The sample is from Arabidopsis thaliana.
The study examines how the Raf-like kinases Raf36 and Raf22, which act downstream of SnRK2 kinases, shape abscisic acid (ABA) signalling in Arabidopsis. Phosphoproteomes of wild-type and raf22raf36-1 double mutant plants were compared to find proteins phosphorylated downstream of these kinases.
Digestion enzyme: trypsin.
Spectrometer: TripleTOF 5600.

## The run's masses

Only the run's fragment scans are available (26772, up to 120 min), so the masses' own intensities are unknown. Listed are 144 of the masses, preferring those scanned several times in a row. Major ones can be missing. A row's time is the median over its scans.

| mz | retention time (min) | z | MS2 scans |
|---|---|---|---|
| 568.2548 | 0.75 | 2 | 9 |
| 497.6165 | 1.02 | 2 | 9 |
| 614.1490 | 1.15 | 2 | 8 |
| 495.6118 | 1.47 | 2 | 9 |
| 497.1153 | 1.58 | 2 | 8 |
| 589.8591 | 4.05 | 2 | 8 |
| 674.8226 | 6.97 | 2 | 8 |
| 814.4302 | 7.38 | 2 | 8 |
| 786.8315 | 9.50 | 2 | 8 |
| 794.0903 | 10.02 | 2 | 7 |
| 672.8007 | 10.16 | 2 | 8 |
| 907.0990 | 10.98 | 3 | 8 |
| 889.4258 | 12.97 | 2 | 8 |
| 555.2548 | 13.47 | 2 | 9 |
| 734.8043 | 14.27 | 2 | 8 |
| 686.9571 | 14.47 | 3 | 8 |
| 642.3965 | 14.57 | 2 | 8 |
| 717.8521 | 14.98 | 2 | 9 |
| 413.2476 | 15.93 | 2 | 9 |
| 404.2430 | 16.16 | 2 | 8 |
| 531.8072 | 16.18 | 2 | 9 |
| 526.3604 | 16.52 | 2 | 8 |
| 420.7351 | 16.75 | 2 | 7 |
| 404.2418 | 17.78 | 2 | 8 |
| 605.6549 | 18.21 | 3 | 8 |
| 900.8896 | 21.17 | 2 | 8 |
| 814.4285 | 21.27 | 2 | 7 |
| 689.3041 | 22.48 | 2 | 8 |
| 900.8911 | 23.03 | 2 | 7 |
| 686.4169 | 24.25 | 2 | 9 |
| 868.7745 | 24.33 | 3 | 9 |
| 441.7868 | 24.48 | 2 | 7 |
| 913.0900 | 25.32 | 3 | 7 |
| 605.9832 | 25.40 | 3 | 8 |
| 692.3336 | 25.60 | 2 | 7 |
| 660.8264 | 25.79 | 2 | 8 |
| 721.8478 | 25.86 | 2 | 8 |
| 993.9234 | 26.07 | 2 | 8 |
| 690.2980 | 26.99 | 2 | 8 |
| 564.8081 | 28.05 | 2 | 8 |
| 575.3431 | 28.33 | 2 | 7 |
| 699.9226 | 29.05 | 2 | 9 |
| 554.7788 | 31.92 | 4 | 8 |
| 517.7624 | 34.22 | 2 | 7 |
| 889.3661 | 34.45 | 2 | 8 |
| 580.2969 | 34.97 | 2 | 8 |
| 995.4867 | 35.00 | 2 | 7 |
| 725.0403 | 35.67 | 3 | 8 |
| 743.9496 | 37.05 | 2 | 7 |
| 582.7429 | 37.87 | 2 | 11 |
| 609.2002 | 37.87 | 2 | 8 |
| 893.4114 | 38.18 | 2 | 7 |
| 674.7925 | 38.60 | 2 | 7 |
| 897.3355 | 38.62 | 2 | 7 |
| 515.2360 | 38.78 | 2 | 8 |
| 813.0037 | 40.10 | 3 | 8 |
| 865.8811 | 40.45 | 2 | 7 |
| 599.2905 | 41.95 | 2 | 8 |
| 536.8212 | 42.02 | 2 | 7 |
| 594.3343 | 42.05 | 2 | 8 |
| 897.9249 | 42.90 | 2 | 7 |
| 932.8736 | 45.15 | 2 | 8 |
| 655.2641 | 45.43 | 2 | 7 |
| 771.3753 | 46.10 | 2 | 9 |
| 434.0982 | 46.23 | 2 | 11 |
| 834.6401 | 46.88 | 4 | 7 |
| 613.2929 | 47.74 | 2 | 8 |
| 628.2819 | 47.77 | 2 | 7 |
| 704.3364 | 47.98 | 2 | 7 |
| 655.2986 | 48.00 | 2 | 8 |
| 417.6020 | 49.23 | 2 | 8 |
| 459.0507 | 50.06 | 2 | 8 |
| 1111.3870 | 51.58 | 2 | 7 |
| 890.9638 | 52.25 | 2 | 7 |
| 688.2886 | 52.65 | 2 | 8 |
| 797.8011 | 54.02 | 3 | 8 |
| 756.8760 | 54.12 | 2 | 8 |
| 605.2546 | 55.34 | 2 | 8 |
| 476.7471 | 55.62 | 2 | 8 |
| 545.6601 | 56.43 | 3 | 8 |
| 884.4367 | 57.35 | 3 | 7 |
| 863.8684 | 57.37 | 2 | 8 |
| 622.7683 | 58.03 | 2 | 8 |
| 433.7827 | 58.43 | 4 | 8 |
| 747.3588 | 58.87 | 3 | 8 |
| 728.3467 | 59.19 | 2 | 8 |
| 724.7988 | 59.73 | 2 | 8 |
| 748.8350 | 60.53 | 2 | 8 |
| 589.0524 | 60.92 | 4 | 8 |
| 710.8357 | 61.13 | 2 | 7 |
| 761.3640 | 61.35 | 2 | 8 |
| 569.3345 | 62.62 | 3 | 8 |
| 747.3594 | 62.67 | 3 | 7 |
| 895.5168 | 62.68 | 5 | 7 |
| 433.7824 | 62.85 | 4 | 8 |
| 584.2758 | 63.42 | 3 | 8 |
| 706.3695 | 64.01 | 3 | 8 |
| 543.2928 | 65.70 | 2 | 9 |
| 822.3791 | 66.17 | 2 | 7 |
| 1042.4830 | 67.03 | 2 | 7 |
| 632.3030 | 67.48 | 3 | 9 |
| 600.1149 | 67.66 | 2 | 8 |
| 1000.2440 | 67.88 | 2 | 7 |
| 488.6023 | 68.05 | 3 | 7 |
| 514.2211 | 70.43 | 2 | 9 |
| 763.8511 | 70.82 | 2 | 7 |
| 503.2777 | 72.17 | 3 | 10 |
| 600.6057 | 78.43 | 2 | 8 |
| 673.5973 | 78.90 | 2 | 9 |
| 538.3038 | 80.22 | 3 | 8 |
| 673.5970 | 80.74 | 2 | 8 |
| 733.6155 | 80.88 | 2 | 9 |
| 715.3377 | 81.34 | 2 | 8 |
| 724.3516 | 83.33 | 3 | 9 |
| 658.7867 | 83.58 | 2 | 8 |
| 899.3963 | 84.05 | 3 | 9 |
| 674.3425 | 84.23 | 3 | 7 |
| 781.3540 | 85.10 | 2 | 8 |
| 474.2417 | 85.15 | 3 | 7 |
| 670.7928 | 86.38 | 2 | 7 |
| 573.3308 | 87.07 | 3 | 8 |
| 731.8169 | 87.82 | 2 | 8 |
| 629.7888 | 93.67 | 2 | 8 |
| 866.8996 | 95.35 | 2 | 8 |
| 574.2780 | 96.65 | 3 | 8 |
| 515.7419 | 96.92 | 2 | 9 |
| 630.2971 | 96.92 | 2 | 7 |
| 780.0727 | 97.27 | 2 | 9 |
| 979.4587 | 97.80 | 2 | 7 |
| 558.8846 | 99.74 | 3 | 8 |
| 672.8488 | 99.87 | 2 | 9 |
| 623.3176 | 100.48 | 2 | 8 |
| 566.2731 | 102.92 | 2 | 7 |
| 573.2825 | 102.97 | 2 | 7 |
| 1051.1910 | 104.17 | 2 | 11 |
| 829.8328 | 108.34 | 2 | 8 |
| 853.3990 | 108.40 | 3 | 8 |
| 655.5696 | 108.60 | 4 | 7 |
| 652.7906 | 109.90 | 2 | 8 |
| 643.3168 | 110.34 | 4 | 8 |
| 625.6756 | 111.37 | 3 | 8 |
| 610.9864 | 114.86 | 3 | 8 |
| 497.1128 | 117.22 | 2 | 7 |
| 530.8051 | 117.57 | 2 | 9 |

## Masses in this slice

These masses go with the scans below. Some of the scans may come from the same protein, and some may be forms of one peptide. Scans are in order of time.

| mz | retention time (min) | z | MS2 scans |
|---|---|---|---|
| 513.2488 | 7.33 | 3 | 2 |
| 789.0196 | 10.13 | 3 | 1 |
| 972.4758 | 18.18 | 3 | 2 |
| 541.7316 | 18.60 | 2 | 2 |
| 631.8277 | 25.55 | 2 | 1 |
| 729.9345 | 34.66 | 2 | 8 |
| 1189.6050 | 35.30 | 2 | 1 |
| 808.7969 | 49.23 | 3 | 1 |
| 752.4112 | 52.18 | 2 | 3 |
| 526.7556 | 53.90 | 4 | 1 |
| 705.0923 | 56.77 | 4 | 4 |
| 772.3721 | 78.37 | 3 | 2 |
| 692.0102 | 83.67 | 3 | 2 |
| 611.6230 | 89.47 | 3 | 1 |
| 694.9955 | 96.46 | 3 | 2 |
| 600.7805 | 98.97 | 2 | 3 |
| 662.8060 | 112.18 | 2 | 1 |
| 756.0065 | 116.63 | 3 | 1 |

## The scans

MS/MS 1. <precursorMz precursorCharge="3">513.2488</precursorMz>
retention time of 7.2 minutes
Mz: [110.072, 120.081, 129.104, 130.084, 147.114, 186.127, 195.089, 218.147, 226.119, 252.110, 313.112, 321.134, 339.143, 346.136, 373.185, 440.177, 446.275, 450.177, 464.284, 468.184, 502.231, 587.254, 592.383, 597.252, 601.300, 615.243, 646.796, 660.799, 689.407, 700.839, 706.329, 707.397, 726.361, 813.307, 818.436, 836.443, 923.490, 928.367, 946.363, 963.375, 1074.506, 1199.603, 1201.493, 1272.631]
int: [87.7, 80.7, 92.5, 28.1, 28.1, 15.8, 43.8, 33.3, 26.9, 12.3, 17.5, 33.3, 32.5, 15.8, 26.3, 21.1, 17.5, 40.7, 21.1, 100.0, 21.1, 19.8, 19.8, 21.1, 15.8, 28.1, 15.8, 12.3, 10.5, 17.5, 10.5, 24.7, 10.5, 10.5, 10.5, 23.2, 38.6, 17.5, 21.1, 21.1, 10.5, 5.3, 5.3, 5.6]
First choice: HGGSEFSEDKFVAK
Match confidence: high, 99%
From: Nitrogen regulatory protein P-II homolog (GLB1, Q9ZST4)
Peak annotations: 110.072 immonium H, 120.081 immonium F, 129.104 y1-H2O+, 147.114 y1+, 195.089 b2+, 218.147 y2+, 252.110 b3+, 321.134 b4-H2O+, 339.143 b4+, 446.275 y4-H2O+, 450.177 b5-H2O+, 464.284 y4+, 468.184 b5+, 592.383 y5+, 597.252 b6-H2O+, 615.243 b6+, 660.799 b12++, 689.407 y6-H2O+, 700.839 y13++, 707.397 y6+, 813.307 b8-H2O+, 818.436 y7-H2O+, 836.443 y7+, 923.490 y8+, 946.363 b9+, 1199.603 y10+

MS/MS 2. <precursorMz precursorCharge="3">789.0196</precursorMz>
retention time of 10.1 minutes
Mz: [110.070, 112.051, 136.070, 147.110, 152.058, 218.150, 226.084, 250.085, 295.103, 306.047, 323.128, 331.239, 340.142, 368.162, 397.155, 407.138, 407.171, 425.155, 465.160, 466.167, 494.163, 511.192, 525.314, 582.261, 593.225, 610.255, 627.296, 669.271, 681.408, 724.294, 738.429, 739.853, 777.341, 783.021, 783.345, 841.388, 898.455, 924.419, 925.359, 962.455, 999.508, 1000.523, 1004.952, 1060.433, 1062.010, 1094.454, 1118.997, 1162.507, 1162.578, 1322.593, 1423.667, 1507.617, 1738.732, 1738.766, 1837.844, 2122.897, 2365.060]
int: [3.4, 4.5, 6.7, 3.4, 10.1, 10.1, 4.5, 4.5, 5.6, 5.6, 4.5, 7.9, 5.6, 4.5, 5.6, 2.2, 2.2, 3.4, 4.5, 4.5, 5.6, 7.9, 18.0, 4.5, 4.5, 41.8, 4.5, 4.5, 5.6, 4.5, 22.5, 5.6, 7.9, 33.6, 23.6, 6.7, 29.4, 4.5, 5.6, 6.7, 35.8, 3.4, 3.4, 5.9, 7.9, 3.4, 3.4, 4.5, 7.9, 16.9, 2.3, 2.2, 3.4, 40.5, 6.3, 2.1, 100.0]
First choice: QNGGGNVGGGGSTC[Carbamidomethyl]YTC[Carbamidomethyl]GGVGHIAK
Match confidence: high, 99%
From: Cold shock domain-containing protein 3 (CSP3, Q94C69)
Peak annotations: 110.070 immonium H, 147.110 y1+, 218.150 y2+, 226.084 b2-NH3+, 331.239 y3+, 511.192 b6-NH3+, 525.314 y5+, 610.255 b7-NH3+, 627.296 b7+, 681.408 y7+, 724.294 b9-NH3+, 738.429 y8+, 783.021 prec-H2O+++, 783.345 prec-NH3+++, 841.388 y17++, 898.455 y9+, 925.359 b12-NH3+, 999.508 y10+, 1004.952 y21++, 1118.997 y24++, 1162.578 y11+, 1322.593 y12+, 1423.667 y13+, 1738.766 y18+, 1837.844 y19+, 2122.897 y23+, 2365.060 prec+

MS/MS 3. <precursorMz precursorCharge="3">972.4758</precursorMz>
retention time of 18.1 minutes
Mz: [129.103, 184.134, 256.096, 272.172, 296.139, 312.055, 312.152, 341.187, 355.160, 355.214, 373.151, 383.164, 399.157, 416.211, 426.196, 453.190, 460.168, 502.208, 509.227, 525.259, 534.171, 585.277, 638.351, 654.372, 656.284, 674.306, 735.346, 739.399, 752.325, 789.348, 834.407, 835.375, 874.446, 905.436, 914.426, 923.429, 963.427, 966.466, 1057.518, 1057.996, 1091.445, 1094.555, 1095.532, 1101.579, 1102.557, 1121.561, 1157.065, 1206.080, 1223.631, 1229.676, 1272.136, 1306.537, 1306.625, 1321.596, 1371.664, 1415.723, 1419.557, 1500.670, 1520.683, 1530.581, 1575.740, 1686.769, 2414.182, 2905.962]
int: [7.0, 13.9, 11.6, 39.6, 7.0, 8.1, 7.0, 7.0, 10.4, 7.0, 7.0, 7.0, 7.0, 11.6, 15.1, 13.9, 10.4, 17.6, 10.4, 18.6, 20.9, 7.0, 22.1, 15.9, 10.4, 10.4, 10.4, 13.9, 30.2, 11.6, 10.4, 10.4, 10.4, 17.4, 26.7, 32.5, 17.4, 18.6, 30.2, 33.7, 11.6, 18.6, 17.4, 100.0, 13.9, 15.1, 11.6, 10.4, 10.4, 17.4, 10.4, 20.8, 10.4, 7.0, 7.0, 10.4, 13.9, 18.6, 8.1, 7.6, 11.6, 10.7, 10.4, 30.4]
First choice: DASVETAKPDAAASGEGEKPVAVTEAEGTK
Match confidence: fairly high, 90%
From: Clathrin light chain 1 (At2g20760, Q9SKU1)
Peak annotations: 129.103 y1-H2O+, 256.096 b3-H2O+, 355.160 b4-H2O+, 416.211 y4-H2O+, 426.196 internal-PDAAA, 502.208 b5+, 656.284 b7-H2O+, 674.306 b7+, 735.346 y7+, 834.407 y8+, 835.375 b18-NH3++, 966.466 prec-H2O+++, 1057.518 y22++, 1101.579 y11+, 1121.561 y23++, 1157.065 y24++, 1206.080 b25++, 1229.676 y12+, 1272.136 y26++, 1371.664 b15+, 1415.723 y14+, 1500.670 b16+, 1686.769 b18+, 2414.182 y25+

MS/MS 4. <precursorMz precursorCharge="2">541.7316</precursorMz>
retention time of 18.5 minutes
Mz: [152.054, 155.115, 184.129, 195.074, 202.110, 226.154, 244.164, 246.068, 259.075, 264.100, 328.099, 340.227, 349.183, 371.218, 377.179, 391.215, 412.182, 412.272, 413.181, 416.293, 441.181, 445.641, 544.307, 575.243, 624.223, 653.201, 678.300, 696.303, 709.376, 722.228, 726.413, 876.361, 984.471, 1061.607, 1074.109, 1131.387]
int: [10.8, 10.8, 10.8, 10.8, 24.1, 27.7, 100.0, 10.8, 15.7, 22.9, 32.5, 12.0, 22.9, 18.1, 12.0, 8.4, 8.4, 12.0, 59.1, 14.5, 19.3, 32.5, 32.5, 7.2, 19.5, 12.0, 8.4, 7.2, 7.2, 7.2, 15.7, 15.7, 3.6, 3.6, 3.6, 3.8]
First choice: [Gln->pyro-Glu]-QM[Oxidation]S[Phospho]INSVPK
Match confidence: high, 99%
From: Serine/threonine-protein phosphatase BSL2 (BSL2, Q9SJF0) (or a close relative)
Peak annotations: 226.154 y2-H2O+, 244.164 y2+, 259.075 b2+, 328.099 b3-H3PO4+, 441.181 b4-H3PO4+, 544.307 y5+, 653.201 b5+, 722.228 b6-H2O+, 726.413 y7-H3PO4+

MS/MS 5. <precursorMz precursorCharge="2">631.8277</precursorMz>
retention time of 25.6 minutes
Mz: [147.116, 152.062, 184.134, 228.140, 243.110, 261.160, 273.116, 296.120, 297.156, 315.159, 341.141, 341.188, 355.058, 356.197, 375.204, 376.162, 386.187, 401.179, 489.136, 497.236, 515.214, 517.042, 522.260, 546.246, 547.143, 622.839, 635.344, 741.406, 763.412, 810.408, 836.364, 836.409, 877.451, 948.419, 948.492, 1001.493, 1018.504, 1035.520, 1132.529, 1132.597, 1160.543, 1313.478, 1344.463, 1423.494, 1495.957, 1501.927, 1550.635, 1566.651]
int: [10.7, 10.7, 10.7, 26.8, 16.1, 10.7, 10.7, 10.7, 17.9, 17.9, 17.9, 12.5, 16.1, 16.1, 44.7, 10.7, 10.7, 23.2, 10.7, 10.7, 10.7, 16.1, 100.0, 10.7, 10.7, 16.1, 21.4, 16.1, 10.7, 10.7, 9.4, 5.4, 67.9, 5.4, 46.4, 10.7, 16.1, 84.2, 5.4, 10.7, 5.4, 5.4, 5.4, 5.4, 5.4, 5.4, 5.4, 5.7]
First choice: INSANQIFNNK
Match confidence: high, 99%
From: GDSL esterase/lipase At1g29670 (At1g29670, Q9C7N4)
Peak annotations: 243.110 internal-NQ, 261.160 y2+, 297.156 b3-H2O+, 375.204 y3+, 376.162 internal-FNN, 401.179 internal-SANQ, 522.260 y4+, 635.344 y5+, 763.412 y6+, 877.451 y7+, 948.492 y8+, 1018.504 y9-NH3+, 1035.520 y9+, 1132.529 y10-NH3+

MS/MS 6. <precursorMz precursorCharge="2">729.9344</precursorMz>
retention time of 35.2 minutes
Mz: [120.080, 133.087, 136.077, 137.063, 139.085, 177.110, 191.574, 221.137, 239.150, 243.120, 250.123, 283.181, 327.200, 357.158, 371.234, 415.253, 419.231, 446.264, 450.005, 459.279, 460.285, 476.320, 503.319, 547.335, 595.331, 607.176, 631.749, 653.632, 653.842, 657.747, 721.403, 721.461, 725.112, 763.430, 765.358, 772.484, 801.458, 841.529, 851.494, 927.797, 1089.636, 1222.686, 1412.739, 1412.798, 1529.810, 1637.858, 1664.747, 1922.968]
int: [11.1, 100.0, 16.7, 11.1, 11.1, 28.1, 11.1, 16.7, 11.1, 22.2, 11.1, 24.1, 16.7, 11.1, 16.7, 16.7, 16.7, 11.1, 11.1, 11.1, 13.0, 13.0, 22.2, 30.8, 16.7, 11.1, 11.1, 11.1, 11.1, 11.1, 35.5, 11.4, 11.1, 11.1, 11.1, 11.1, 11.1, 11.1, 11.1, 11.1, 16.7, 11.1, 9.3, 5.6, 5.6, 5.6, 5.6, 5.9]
First choice: not identified

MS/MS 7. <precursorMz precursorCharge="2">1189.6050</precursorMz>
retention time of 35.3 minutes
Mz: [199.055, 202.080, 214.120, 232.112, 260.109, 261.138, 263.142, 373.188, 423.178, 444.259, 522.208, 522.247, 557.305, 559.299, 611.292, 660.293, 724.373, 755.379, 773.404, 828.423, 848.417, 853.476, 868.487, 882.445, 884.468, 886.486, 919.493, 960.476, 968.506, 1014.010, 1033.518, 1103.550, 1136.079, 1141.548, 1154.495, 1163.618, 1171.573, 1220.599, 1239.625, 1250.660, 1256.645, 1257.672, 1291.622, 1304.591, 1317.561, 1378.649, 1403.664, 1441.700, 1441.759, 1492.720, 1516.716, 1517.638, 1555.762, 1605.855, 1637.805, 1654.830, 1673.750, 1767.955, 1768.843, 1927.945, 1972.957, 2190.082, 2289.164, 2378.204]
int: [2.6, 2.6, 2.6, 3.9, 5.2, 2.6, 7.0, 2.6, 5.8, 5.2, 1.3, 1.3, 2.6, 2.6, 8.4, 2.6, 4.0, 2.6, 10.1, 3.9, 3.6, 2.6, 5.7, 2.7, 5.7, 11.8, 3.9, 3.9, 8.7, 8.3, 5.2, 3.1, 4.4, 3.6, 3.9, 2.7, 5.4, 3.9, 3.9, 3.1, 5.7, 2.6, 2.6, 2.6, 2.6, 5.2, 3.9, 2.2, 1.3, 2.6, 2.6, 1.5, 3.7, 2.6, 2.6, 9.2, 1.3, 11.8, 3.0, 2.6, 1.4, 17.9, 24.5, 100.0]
First choice: TAVATDTILNQQGQNVIC[Carbamidomethyl]VYVA
Match confidence: fairly high, 90%
From: ATP synthase subunit alpha, chloroplastic (atpA, P56757)
Peak annotations: 373.188 internal-VIC[Carbamidomethyl], 611.292 y5+, 724.373 y6+, 755.379 b8-H2O+, 773.404 b8+, 868.487 b9-H2O+, 886.486 b9+, 1239.625 b12-NH3+, 1256.645 b12+, 1441.700 b14+, 1492.720 y13+, 1555.762 b15+, 1637.805 b16-NH3+, 1654.830 b16+, 1767.955 b17+, 1927.945 b18+, 2190.082 b20+, 2289.164 b21+, 2378.204 prec+

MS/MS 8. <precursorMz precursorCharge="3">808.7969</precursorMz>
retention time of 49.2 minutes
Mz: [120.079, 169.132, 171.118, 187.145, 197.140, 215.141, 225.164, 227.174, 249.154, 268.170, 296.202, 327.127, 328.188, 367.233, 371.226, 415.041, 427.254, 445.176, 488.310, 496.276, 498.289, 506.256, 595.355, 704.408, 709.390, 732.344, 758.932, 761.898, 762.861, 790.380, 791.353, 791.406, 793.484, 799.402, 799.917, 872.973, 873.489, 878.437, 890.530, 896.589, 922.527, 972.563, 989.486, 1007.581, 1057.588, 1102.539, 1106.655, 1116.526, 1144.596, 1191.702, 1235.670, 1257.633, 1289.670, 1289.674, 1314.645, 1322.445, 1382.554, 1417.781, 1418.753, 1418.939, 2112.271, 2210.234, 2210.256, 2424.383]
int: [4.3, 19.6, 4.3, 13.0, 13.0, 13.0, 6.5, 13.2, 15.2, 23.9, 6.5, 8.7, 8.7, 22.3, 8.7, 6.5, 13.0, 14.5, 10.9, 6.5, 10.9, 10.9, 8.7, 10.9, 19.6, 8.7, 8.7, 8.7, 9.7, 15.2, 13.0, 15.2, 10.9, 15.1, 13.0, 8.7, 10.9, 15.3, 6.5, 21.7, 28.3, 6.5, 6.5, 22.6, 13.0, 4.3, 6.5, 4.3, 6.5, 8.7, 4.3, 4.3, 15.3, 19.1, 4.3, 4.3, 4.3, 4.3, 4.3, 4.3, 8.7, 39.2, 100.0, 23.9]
First choice: TLPVAVVEVVKPES[Phospho]PVLVIVEK
Match confidence: fairly high, 90%
From: Eukaryotic translation initiation factor 4B3 (EIF4B3, Q9SZP8)
Peak annotations: 187.145 a2+, 215.141 b2+, 328.188 internal-VVE, 488.310 y4+, 709.390 y12++, 758.932 y13++, 872.973 y15++, 890.530 b9-H2O+, 896.589 y8+, 922.527 y16++, 1007.581 y18++, 1191.702 y11-H3PO4+, 1289.674 y11+, 1417.781 y12+, 2112.271 y20-H3PO4+, 2210.234 y20+, 2424.383 prec+

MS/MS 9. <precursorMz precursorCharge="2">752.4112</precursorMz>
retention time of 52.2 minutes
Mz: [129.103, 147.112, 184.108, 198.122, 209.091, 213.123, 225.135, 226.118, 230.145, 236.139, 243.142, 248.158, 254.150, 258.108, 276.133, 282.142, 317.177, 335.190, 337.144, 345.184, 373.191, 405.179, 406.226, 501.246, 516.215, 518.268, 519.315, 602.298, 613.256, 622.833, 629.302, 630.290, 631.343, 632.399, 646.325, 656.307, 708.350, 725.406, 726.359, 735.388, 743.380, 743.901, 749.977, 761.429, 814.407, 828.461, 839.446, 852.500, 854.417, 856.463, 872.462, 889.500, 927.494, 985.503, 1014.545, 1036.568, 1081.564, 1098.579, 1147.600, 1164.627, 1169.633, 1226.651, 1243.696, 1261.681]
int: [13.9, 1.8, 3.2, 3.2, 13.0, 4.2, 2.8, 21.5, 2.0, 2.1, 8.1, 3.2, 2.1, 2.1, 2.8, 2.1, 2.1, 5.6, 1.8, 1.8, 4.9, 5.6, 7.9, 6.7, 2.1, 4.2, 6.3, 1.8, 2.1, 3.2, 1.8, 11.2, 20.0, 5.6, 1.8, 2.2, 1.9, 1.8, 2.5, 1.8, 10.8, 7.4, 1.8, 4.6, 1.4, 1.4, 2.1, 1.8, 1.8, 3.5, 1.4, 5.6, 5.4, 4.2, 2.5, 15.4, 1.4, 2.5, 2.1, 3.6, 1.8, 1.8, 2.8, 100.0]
First choice: NKPQFQEIIASTK
Match confidence: high, 99%
From: ATP synthase subunit alpha, chloroplastic (atpA, P56757)
Peak annotations: 129.103 y1-H2O+, 147.112 y1+, 225.135 b2-H2O+, 226.118 b2-NH3+, 230.145 y2-H2O+, 243.142 b2+, 248.158 y2+, 258.108 internal-QE, 276.133 internal-QF, 317.177 y3-H2O+, 335.190 y3+, 406.226 y4+, 501.246 internal-PQFQ, 519.315 y5+, 622.833 y11-NH3++, 631.343 y11++, 632.399 y6+, 726.359 b6-NH3+, 743.380 b6+, 743.901 prec-NH3++, 761.429 y7+, 854.417 b7-H2O+, 872.462 y8-NH3+, 889.500 y8+, 985.503 b8+, 1036.568 y9+, 1081.564 b9-NH3+, 1098.579 b9+, 1147.600 y10-NH3+, 1164.627 y10+, 1169.633 b10+, 1261.681 y11+

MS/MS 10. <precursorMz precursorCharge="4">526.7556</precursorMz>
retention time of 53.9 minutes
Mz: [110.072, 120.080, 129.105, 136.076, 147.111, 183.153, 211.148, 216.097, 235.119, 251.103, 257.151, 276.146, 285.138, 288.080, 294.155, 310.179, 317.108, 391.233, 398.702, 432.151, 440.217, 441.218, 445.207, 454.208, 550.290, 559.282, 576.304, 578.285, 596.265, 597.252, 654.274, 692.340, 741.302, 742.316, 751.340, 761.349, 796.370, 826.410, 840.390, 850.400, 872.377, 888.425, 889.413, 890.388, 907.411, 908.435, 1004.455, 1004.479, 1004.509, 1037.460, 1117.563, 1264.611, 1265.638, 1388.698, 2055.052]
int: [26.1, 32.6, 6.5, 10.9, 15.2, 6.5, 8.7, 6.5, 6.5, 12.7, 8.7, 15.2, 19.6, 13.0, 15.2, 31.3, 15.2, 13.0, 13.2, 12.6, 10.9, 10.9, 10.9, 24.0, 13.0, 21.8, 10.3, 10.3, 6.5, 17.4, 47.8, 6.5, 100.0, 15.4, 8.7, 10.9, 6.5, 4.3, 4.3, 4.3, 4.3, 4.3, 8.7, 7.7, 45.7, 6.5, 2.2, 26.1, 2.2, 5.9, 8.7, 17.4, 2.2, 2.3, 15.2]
First choice: GVHFHNSQPLFVSGGDDYK
Match confidence: fairly high, 90%
From: Coatomer subunit alpha-2 (At2g21390, Q9SJT9) (or a close relative)
Peak annotations: 110.072 immonium H, 120.080 immonium F, 136.076 immonium Y, 147.111 y1+, 216.097 internal-SQ, 276.146 b3-H2O+, 285.138 internal-HF, 294.155 b3+, 310.179 y2+, 317.108 internal-SGGD, 441.218 b4+, 445.207 b8-H2O++, 454.208 b8++, 550.290 a5+, 559.282 b10++, 578.285 b5+, 597.252 y5+, 654.274 y6+, 692.340 b6+, 741.302 y7+, 761.349 b7-H2O+, 840.390 y8+, 889.413 b8-H2O+, 890.388 b8-NH3+, 907.411 b8+, 1004.479 b9+, 1117.563 b10+, 1264.611 b11+

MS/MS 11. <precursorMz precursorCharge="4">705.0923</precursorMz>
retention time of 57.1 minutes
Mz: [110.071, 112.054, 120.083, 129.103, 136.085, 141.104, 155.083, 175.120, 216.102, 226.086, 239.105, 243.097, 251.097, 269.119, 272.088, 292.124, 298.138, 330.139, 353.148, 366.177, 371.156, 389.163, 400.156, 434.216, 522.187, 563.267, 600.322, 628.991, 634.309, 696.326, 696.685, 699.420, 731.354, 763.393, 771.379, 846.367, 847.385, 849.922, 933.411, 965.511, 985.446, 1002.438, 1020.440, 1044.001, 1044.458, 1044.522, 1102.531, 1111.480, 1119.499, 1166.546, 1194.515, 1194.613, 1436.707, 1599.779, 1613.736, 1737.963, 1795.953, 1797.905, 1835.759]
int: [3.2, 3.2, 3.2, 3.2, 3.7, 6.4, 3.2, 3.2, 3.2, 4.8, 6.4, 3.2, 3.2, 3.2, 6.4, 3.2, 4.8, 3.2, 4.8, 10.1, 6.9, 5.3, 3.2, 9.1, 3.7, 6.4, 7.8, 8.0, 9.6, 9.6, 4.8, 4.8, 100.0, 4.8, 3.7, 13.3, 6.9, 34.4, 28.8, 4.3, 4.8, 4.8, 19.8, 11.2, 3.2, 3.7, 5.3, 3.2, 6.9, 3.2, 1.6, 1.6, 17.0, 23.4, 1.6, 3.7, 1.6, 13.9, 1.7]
First choice: KKEEAIEHLGADDYVVSSDPAEMQR
Match confidence: high, 99%
From: Cinnamyl alcohol dehydrogenase 4 (CAD4, P48523)
Peak annotations: 110.071 immonium H, 129.103 b2++, 175.120 y1+, 298.138 internal-PAE, 366.177 y6++, 371.156 internal-SDPA, 434.216 y3+, 563.267 y4+, 628.991 b17+++, 634.309 y5+, 696.326 b19+++, 731.354 y6+, 846.367 y7+, 849.922 b15++, 933.411 y8+, 965.511 b8+, 1002.438 y9-H2O+, 1020.440 y9+, 1044.001 b19++, 1119.499 y10+, 1436.707 b13+, 1599.779 b14+, 1797.905 b16+

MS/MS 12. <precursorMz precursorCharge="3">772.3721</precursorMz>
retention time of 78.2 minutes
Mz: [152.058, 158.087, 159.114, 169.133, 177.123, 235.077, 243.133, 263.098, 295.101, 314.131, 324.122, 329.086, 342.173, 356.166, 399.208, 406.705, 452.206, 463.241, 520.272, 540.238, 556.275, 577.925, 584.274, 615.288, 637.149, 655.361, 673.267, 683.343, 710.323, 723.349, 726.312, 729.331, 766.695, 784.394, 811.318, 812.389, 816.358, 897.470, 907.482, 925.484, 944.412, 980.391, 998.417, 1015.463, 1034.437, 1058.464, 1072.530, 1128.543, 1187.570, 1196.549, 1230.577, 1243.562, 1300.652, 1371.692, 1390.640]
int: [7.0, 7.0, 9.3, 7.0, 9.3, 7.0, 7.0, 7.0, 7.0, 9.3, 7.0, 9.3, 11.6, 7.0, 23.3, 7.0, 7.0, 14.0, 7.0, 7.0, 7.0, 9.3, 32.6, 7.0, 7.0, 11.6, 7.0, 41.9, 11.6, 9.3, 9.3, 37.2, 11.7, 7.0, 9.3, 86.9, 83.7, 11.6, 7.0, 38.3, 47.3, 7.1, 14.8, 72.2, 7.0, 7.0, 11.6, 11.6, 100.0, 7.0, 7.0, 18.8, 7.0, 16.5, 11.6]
First choice: RDPTNVELFDIAQSNSEHSR
Match confidence: high, 99%
From: Probable phosphoribosylformylglycinamidine synthase, chloroplastic/mitochondrial (At1g74260, Q9M8D3)
Peak annotations: 243.133 internal-EL, 342.173 b6++, 356.166 y6-H2O++, 399.208 y3+, 406.705 b7++, 463.241 b8++, 584.274 b5+, 615.288 y5+, 683.343 b6+, 729.331 y6+, 766.695 prec-NH3+++, 784.394 a7+, 812.389 b7+, 816.358 y7+, 925.484 b8+, 944.412 y8+, 998.417 y9-NH3+, 1015.463 y9+, 1072.530 b9+, 1128.543 y10+, 1187.570 b10+, 1243.562 y11+, 1300.652 b11+, 1371.692 b12+, 1390.640 y12+

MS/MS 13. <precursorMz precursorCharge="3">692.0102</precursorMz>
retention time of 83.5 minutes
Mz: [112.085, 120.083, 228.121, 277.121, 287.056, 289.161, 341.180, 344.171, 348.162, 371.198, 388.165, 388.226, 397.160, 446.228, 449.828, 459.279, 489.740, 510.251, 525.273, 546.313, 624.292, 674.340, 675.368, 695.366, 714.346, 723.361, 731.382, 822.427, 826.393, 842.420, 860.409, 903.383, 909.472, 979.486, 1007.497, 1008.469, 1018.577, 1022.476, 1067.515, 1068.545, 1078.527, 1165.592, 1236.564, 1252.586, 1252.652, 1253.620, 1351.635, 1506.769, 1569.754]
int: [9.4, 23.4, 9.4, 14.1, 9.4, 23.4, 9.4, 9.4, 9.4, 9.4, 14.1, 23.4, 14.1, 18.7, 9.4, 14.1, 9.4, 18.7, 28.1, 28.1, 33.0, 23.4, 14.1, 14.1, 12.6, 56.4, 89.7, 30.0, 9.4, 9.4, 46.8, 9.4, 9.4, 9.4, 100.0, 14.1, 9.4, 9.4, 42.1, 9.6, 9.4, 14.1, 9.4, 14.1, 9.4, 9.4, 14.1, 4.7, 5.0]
First choice: HVC[Carbamidomethyl]INVVSSAFEGQSAVNR
Match confidence: high, 99%
From: Protein BOLA4, chloroplastic/mitochondrial (BOLA4, Q9LF68)
Peak annotations: 112.085 immonium R-NH3, 120.083 immonium F, 289.161 y2+, 371.198 y3-NH3+, 388.165 internal-C[Carbamidomethyl]IN, 388.226 y3+, 397.160 b3+, 446.228 b8-H2O++, 489.740 b9-H2O++, 510.251 b4+, 525.273 b10-H2O++, 624.292 b5+, 695.366 a6+, 714.346 y7-NH3+, 723.361 b6+, 731.382 y7+, 822.427 b7+, 842.420 y8-H2O+, 860.409 y8+, 909.472 b8+, 979.486 b9-NH3+, 1007.497 y9+, 1067.515 b10+, 1078.527 y10+, 1252.586 y12+, 1351.635 y13+

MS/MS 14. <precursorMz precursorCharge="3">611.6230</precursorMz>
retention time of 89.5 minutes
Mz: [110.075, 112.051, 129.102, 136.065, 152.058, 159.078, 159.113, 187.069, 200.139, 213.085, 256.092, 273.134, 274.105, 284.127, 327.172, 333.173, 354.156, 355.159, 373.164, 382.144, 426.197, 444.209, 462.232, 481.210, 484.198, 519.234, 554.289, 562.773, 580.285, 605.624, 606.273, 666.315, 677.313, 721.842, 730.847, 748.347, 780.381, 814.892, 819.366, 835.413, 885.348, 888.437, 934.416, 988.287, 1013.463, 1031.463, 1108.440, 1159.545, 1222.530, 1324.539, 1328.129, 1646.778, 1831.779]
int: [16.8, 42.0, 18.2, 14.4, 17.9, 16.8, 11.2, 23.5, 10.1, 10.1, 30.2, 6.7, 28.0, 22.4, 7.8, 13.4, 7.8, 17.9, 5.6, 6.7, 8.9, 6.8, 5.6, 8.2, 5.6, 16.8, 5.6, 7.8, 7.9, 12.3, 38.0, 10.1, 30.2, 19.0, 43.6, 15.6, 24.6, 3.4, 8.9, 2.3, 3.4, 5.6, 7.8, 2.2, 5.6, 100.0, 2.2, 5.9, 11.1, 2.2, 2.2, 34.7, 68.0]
Against scan 3, the neutral mass is about 1082.56 Da lighter. Shifted by that mass, divided by the ion's charge: scan 3's y14+ to 333.173 (y3+ here), y23++ to 580.285 (y12++ here), y26++ to 730.847 (y15++ here).
First choice: DASVETAKPDAAASGEGEK
Match confidence: high, 99%
From: Clathrin light chain 1 (At2g20760, Q9SKU1)
Peak annotations: 129.102 y1-H2O+, 159.078 a2+, 187.069 b2+, 200.139 internal-AK, 213.085 internal-PD, 256.092 b3-H2O+, 274.105 b3+, 333.173 y3+, 355.159 b4-H2O+, 373.164 b4+, 426.197 internal-PDAAA, 444.209 y4-H2O+, 484.198 b5-H2O+, 519.234 y5+, 580.285 y12++, 605.624 prec-H2O+++, 606.273 y6+, 666.315 y14++, 677.313 y7+, 721.842 y15-H2O++, 730.847 y15++, 748.347 y8+, 780.381 y16++, 814.892 y17-H2O++, 934.416 y10+, 1013.463 y11-H2O+, 1031.463 y11+, 1159.545 y12+, 1646.778 y17+

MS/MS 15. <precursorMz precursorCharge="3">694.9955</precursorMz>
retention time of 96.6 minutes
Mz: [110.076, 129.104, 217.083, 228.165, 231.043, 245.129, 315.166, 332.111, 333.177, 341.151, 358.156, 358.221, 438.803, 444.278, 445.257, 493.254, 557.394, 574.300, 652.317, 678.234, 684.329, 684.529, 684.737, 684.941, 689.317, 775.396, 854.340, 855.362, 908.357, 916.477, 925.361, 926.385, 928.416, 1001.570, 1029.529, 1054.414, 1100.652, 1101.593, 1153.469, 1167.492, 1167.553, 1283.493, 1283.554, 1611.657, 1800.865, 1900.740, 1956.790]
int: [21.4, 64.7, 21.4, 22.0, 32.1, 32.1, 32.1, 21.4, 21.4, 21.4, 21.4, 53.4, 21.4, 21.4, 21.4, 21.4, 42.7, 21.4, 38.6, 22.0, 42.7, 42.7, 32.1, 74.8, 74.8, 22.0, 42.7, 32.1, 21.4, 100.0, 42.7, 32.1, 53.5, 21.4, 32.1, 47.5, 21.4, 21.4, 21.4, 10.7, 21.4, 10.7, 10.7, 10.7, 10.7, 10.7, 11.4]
First choice: KVPFISEDIALEC[Glutathione]EGK
Match confidence: very low, 35%
From: Photosystem I reaction center subunit N, chloroplastic (PSAN, P49107), if the peptide is right
Peak annotations: 129.104 y1-H2O+, 315.166 y3-H2O+, 332.111 internal-SED, 333.177 y3+, 689.317 prec-NH3+++, 916.477 b8+, 928.416 y14++, 1054.414 y7+, 1167.492 y8+, 1611.657 y12+

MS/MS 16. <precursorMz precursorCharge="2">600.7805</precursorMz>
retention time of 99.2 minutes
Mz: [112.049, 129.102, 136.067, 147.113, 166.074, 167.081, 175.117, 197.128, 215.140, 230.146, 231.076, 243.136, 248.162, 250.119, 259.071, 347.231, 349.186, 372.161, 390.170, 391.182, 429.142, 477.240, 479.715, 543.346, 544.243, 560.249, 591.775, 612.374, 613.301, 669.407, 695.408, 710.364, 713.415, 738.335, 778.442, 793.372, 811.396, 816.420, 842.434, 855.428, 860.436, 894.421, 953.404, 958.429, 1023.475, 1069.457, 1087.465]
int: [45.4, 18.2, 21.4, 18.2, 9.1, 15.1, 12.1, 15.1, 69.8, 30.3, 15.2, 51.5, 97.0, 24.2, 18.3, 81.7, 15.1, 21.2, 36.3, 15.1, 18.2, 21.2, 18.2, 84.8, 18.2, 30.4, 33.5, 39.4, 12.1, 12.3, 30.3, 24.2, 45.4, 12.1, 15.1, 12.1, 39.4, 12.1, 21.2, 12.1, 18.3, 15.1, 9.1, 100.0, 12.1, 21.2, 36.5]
First choice: IEM[Oxidation]TS[Phospho]PVVTK
Match confidence: high, 98%
From: SOUL heme-binding family protein (SOUL-1, F4IRX7)
Peak annotations: 129.102 y1-H2O+, 147.113 y1+, 197.128 internal-PV, 215.140 a2+, 230.146 y2-H2O+, 243.136 b2+, 248.162 y2+, 347.231 y3+, 372.161 b3-H2O+, 390.170 b3+, 479.715 y8++, 543.346 y5+, 544.243 y9++, 560.249 b5-H3PO4+, 591.775 prec-H2O++, 612.374 y6-H3PO4+, 713.415 y7-H3PO4+, 793.372 y7-H2O+, 811.396 y7+, 855.428 b8-H3PO4+, 953.404 b8+, 958.429 y8+, 1023.475 y9-CH4SO+, 1069.457 y9-H2O+, 1087.465 y9+

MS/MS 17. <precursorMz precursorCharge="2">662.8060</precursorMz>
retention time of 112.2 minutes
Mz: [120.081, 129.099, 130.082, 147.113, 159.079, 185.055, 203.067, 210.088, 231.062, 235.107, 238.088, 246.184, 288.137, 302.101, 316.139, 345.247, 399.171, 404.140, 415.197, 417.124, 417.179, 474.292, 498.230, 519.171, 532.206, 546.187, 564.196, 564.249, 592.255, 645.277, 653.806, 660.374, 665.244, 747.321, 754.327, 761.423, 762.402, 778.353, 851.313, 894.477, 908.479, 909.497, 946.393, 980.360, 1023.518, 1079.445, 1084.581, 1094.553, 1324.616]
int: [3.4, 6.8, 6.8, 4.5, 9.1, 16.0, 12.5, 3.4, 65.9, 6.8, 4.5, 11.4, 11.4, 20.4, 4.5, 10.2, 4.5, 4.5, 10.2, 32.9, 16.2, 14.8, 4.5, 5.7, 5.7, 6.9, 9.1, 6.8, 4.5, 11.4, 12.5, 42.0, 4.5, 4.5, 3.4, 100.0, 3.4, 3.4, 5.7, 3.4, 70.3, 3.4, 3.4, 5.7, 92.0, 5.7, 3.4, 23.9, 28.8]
First choice: DDADFTWEVVK
Match confidence: high, 99%
From: S-adenosylmethionine synthase 4 (METK4, Q9LUT2)
Peak annotations: 120.081 immonium F, 147.113 y1+, 203.067 a2+, 231.062 b2+, 246.184 y2+, 288.137 internal-TW, 302.101 b3+, 345.247 y3+, 415.197 internal-WEV, 417.124 b4+, 417.179 internal-TWE, 474.292 y4+, 546.187 b5-H2O+, 564.196 b5+, 564.249 internal-FTWE, 653.806 prec-H2O++, 660.374 y5+, 665.244 b6+, 761.423 y6+, 851.313 b7+, 908.479 y7+, 980.360 b8+, 1023.518 y8+, 1079.445 b9+, 1094.553 y9+, 1324.616 prec+

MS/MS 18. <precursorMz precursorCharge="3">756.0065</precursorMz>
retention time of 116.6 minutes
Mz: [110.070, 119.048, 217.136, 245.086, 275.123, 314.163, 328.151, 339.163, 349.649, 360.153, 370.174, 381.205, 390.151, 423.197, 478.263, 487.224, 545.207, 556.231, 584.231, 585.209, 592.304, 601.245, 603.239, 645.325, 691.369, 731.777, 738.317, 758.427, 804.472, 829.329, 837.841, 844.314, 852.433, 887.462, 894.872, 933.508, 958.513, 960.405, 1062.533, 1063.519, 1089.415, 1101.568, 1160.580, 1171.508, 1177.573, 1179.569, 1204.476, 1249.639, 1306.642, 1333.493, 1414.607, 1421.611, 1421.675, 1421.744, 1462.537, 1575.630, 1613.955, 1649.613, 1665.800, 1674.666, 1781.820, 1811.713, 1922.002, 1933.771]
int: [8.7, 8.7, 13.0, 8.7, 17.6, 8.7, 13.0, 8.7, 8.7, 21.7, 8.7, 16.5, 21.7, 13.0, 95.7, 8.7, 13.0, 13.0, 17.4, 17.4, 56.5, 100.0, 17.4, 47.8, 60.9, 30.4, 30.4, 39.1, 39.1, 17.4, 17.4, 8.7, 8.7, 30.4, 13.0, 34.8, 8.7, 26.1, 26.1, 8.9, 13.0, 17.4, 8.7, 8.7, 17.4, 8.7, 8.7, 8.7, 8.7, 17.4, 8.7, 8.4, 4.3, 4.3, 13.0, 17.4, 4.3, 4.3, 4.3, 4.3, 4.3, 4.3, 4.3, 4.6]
First choice: HHDPNPFDEDEEIVNPFSK
Match confidence: high, 99%
From: Secretory carrier-associated membrane protein 4 (SCAMP4, Q9C6X2)
Peak annotations: 110.070 immonium H, 275.123 b2+, 349.649 b6++, 360.153 internal-PFD, 381.205 y3+, 390.151 b3+, 478.263 y4+, 584.231 b5-NH3+, 592.304 y5+, 601.245 b5+, 691.369 y6+, 731.777 b12++, 804.472 y7+, 829.329 b14-NH3++, 837.841 b14++, 894.872 b15++, 933.508 y8+, 960.405 b8+, 1062.533 y9+, 1089.415 b9+, 1177.573 y10+, 1204.476 b10+, 1333.493 b11+, 1421.611 y12+, 1462.537 b12+, 1575.630 b13+, 1674.666 b14+

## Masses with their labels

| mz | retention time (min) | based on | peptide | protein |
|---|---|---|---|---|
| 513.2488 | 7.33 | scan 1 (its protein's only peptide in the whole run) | HGGSEFSEDKFVAK | GLB1 (rests on one peptide) |
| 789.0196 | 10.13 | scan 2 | QNGGGNVGGGGSTC[Carbamidomethyl]YTC[Carbamidomethyl]GGVGHIAK | CSP3 |
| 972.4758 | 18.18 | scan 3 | DASVETAKPDAAASGEGEKPVAVTEAEGTK | At2g20760 |
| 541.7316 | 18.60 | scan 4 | [Gln->pyro-Glu]-QM[Oxidation]S[Phospho]INSVPK | BSL2 (or a close relative) |
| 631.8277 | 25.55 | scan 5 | INSANQIFNNK | At1g29670 |
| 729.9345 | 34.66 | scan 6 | unknown | - |
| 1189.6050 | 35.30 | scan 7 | TAVATDTILNQQGQNVIC[Carbamidomethyl]VYVA | atpA |
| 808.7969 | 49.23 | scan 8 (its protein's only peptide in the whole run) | TLPVAVVEVVKPES[Phospho]PVLVIVEK | EIF4B3 (rests on one peptide) |
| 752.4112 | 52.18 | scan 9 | NKPQFQEIIASTK | atpA |
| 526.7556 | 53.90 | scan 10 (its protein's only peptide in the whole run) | GVHFHNSQPLFVSGGDDYK | At2g21390 (or a close relative) (rests on one peptide) |
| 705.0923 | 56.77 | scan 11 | KKEEAIEHLGADDYVVSSDPAEMQR | CAD4 |
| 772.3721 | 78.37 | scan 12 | RDPTNVELFDIAQSNSEHSR | At1g74260 |
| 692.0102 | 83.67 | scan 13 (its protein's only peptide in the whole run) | HVC[Carbamidomethyl]INVVSSAFEGQSAVNR | BOLA4 (rests on one peptide) |
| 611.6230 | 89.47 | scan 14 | DASVETAKPDAAASGEGEK | At2g20760 |
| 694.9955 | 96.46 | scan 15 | KVPFISEDIALEC[Glutathione]EGK (only a guess) | PSAN, if the peptide is right |
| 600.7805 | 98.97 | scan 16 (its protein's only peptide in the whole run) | IEM[Oxidation]TS[Phospho]PVVTK | SOUL-1 (rests on one peptide) |
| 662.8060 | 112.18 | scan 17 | DDADFTWEVVK | METK4 |
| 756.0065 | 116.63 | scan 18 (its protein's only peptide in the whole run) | HHDPNPFDEDEEIVNPFSK | SCAMP4 (rests on one peptide) |

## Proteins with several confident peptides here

- Scans 3 and 14: 2 peptides of Clathrin light chain 1 (At2g20760, Q9SKU1). These scans cover residues 307-336 of its 338 residues.
- Scans 7 and 9: 2 peptides of ATP synthase subunit alpha, chloroplastic (atpA, P56757). These scans cover residues 177-198 and 468-480 of its 507 residues.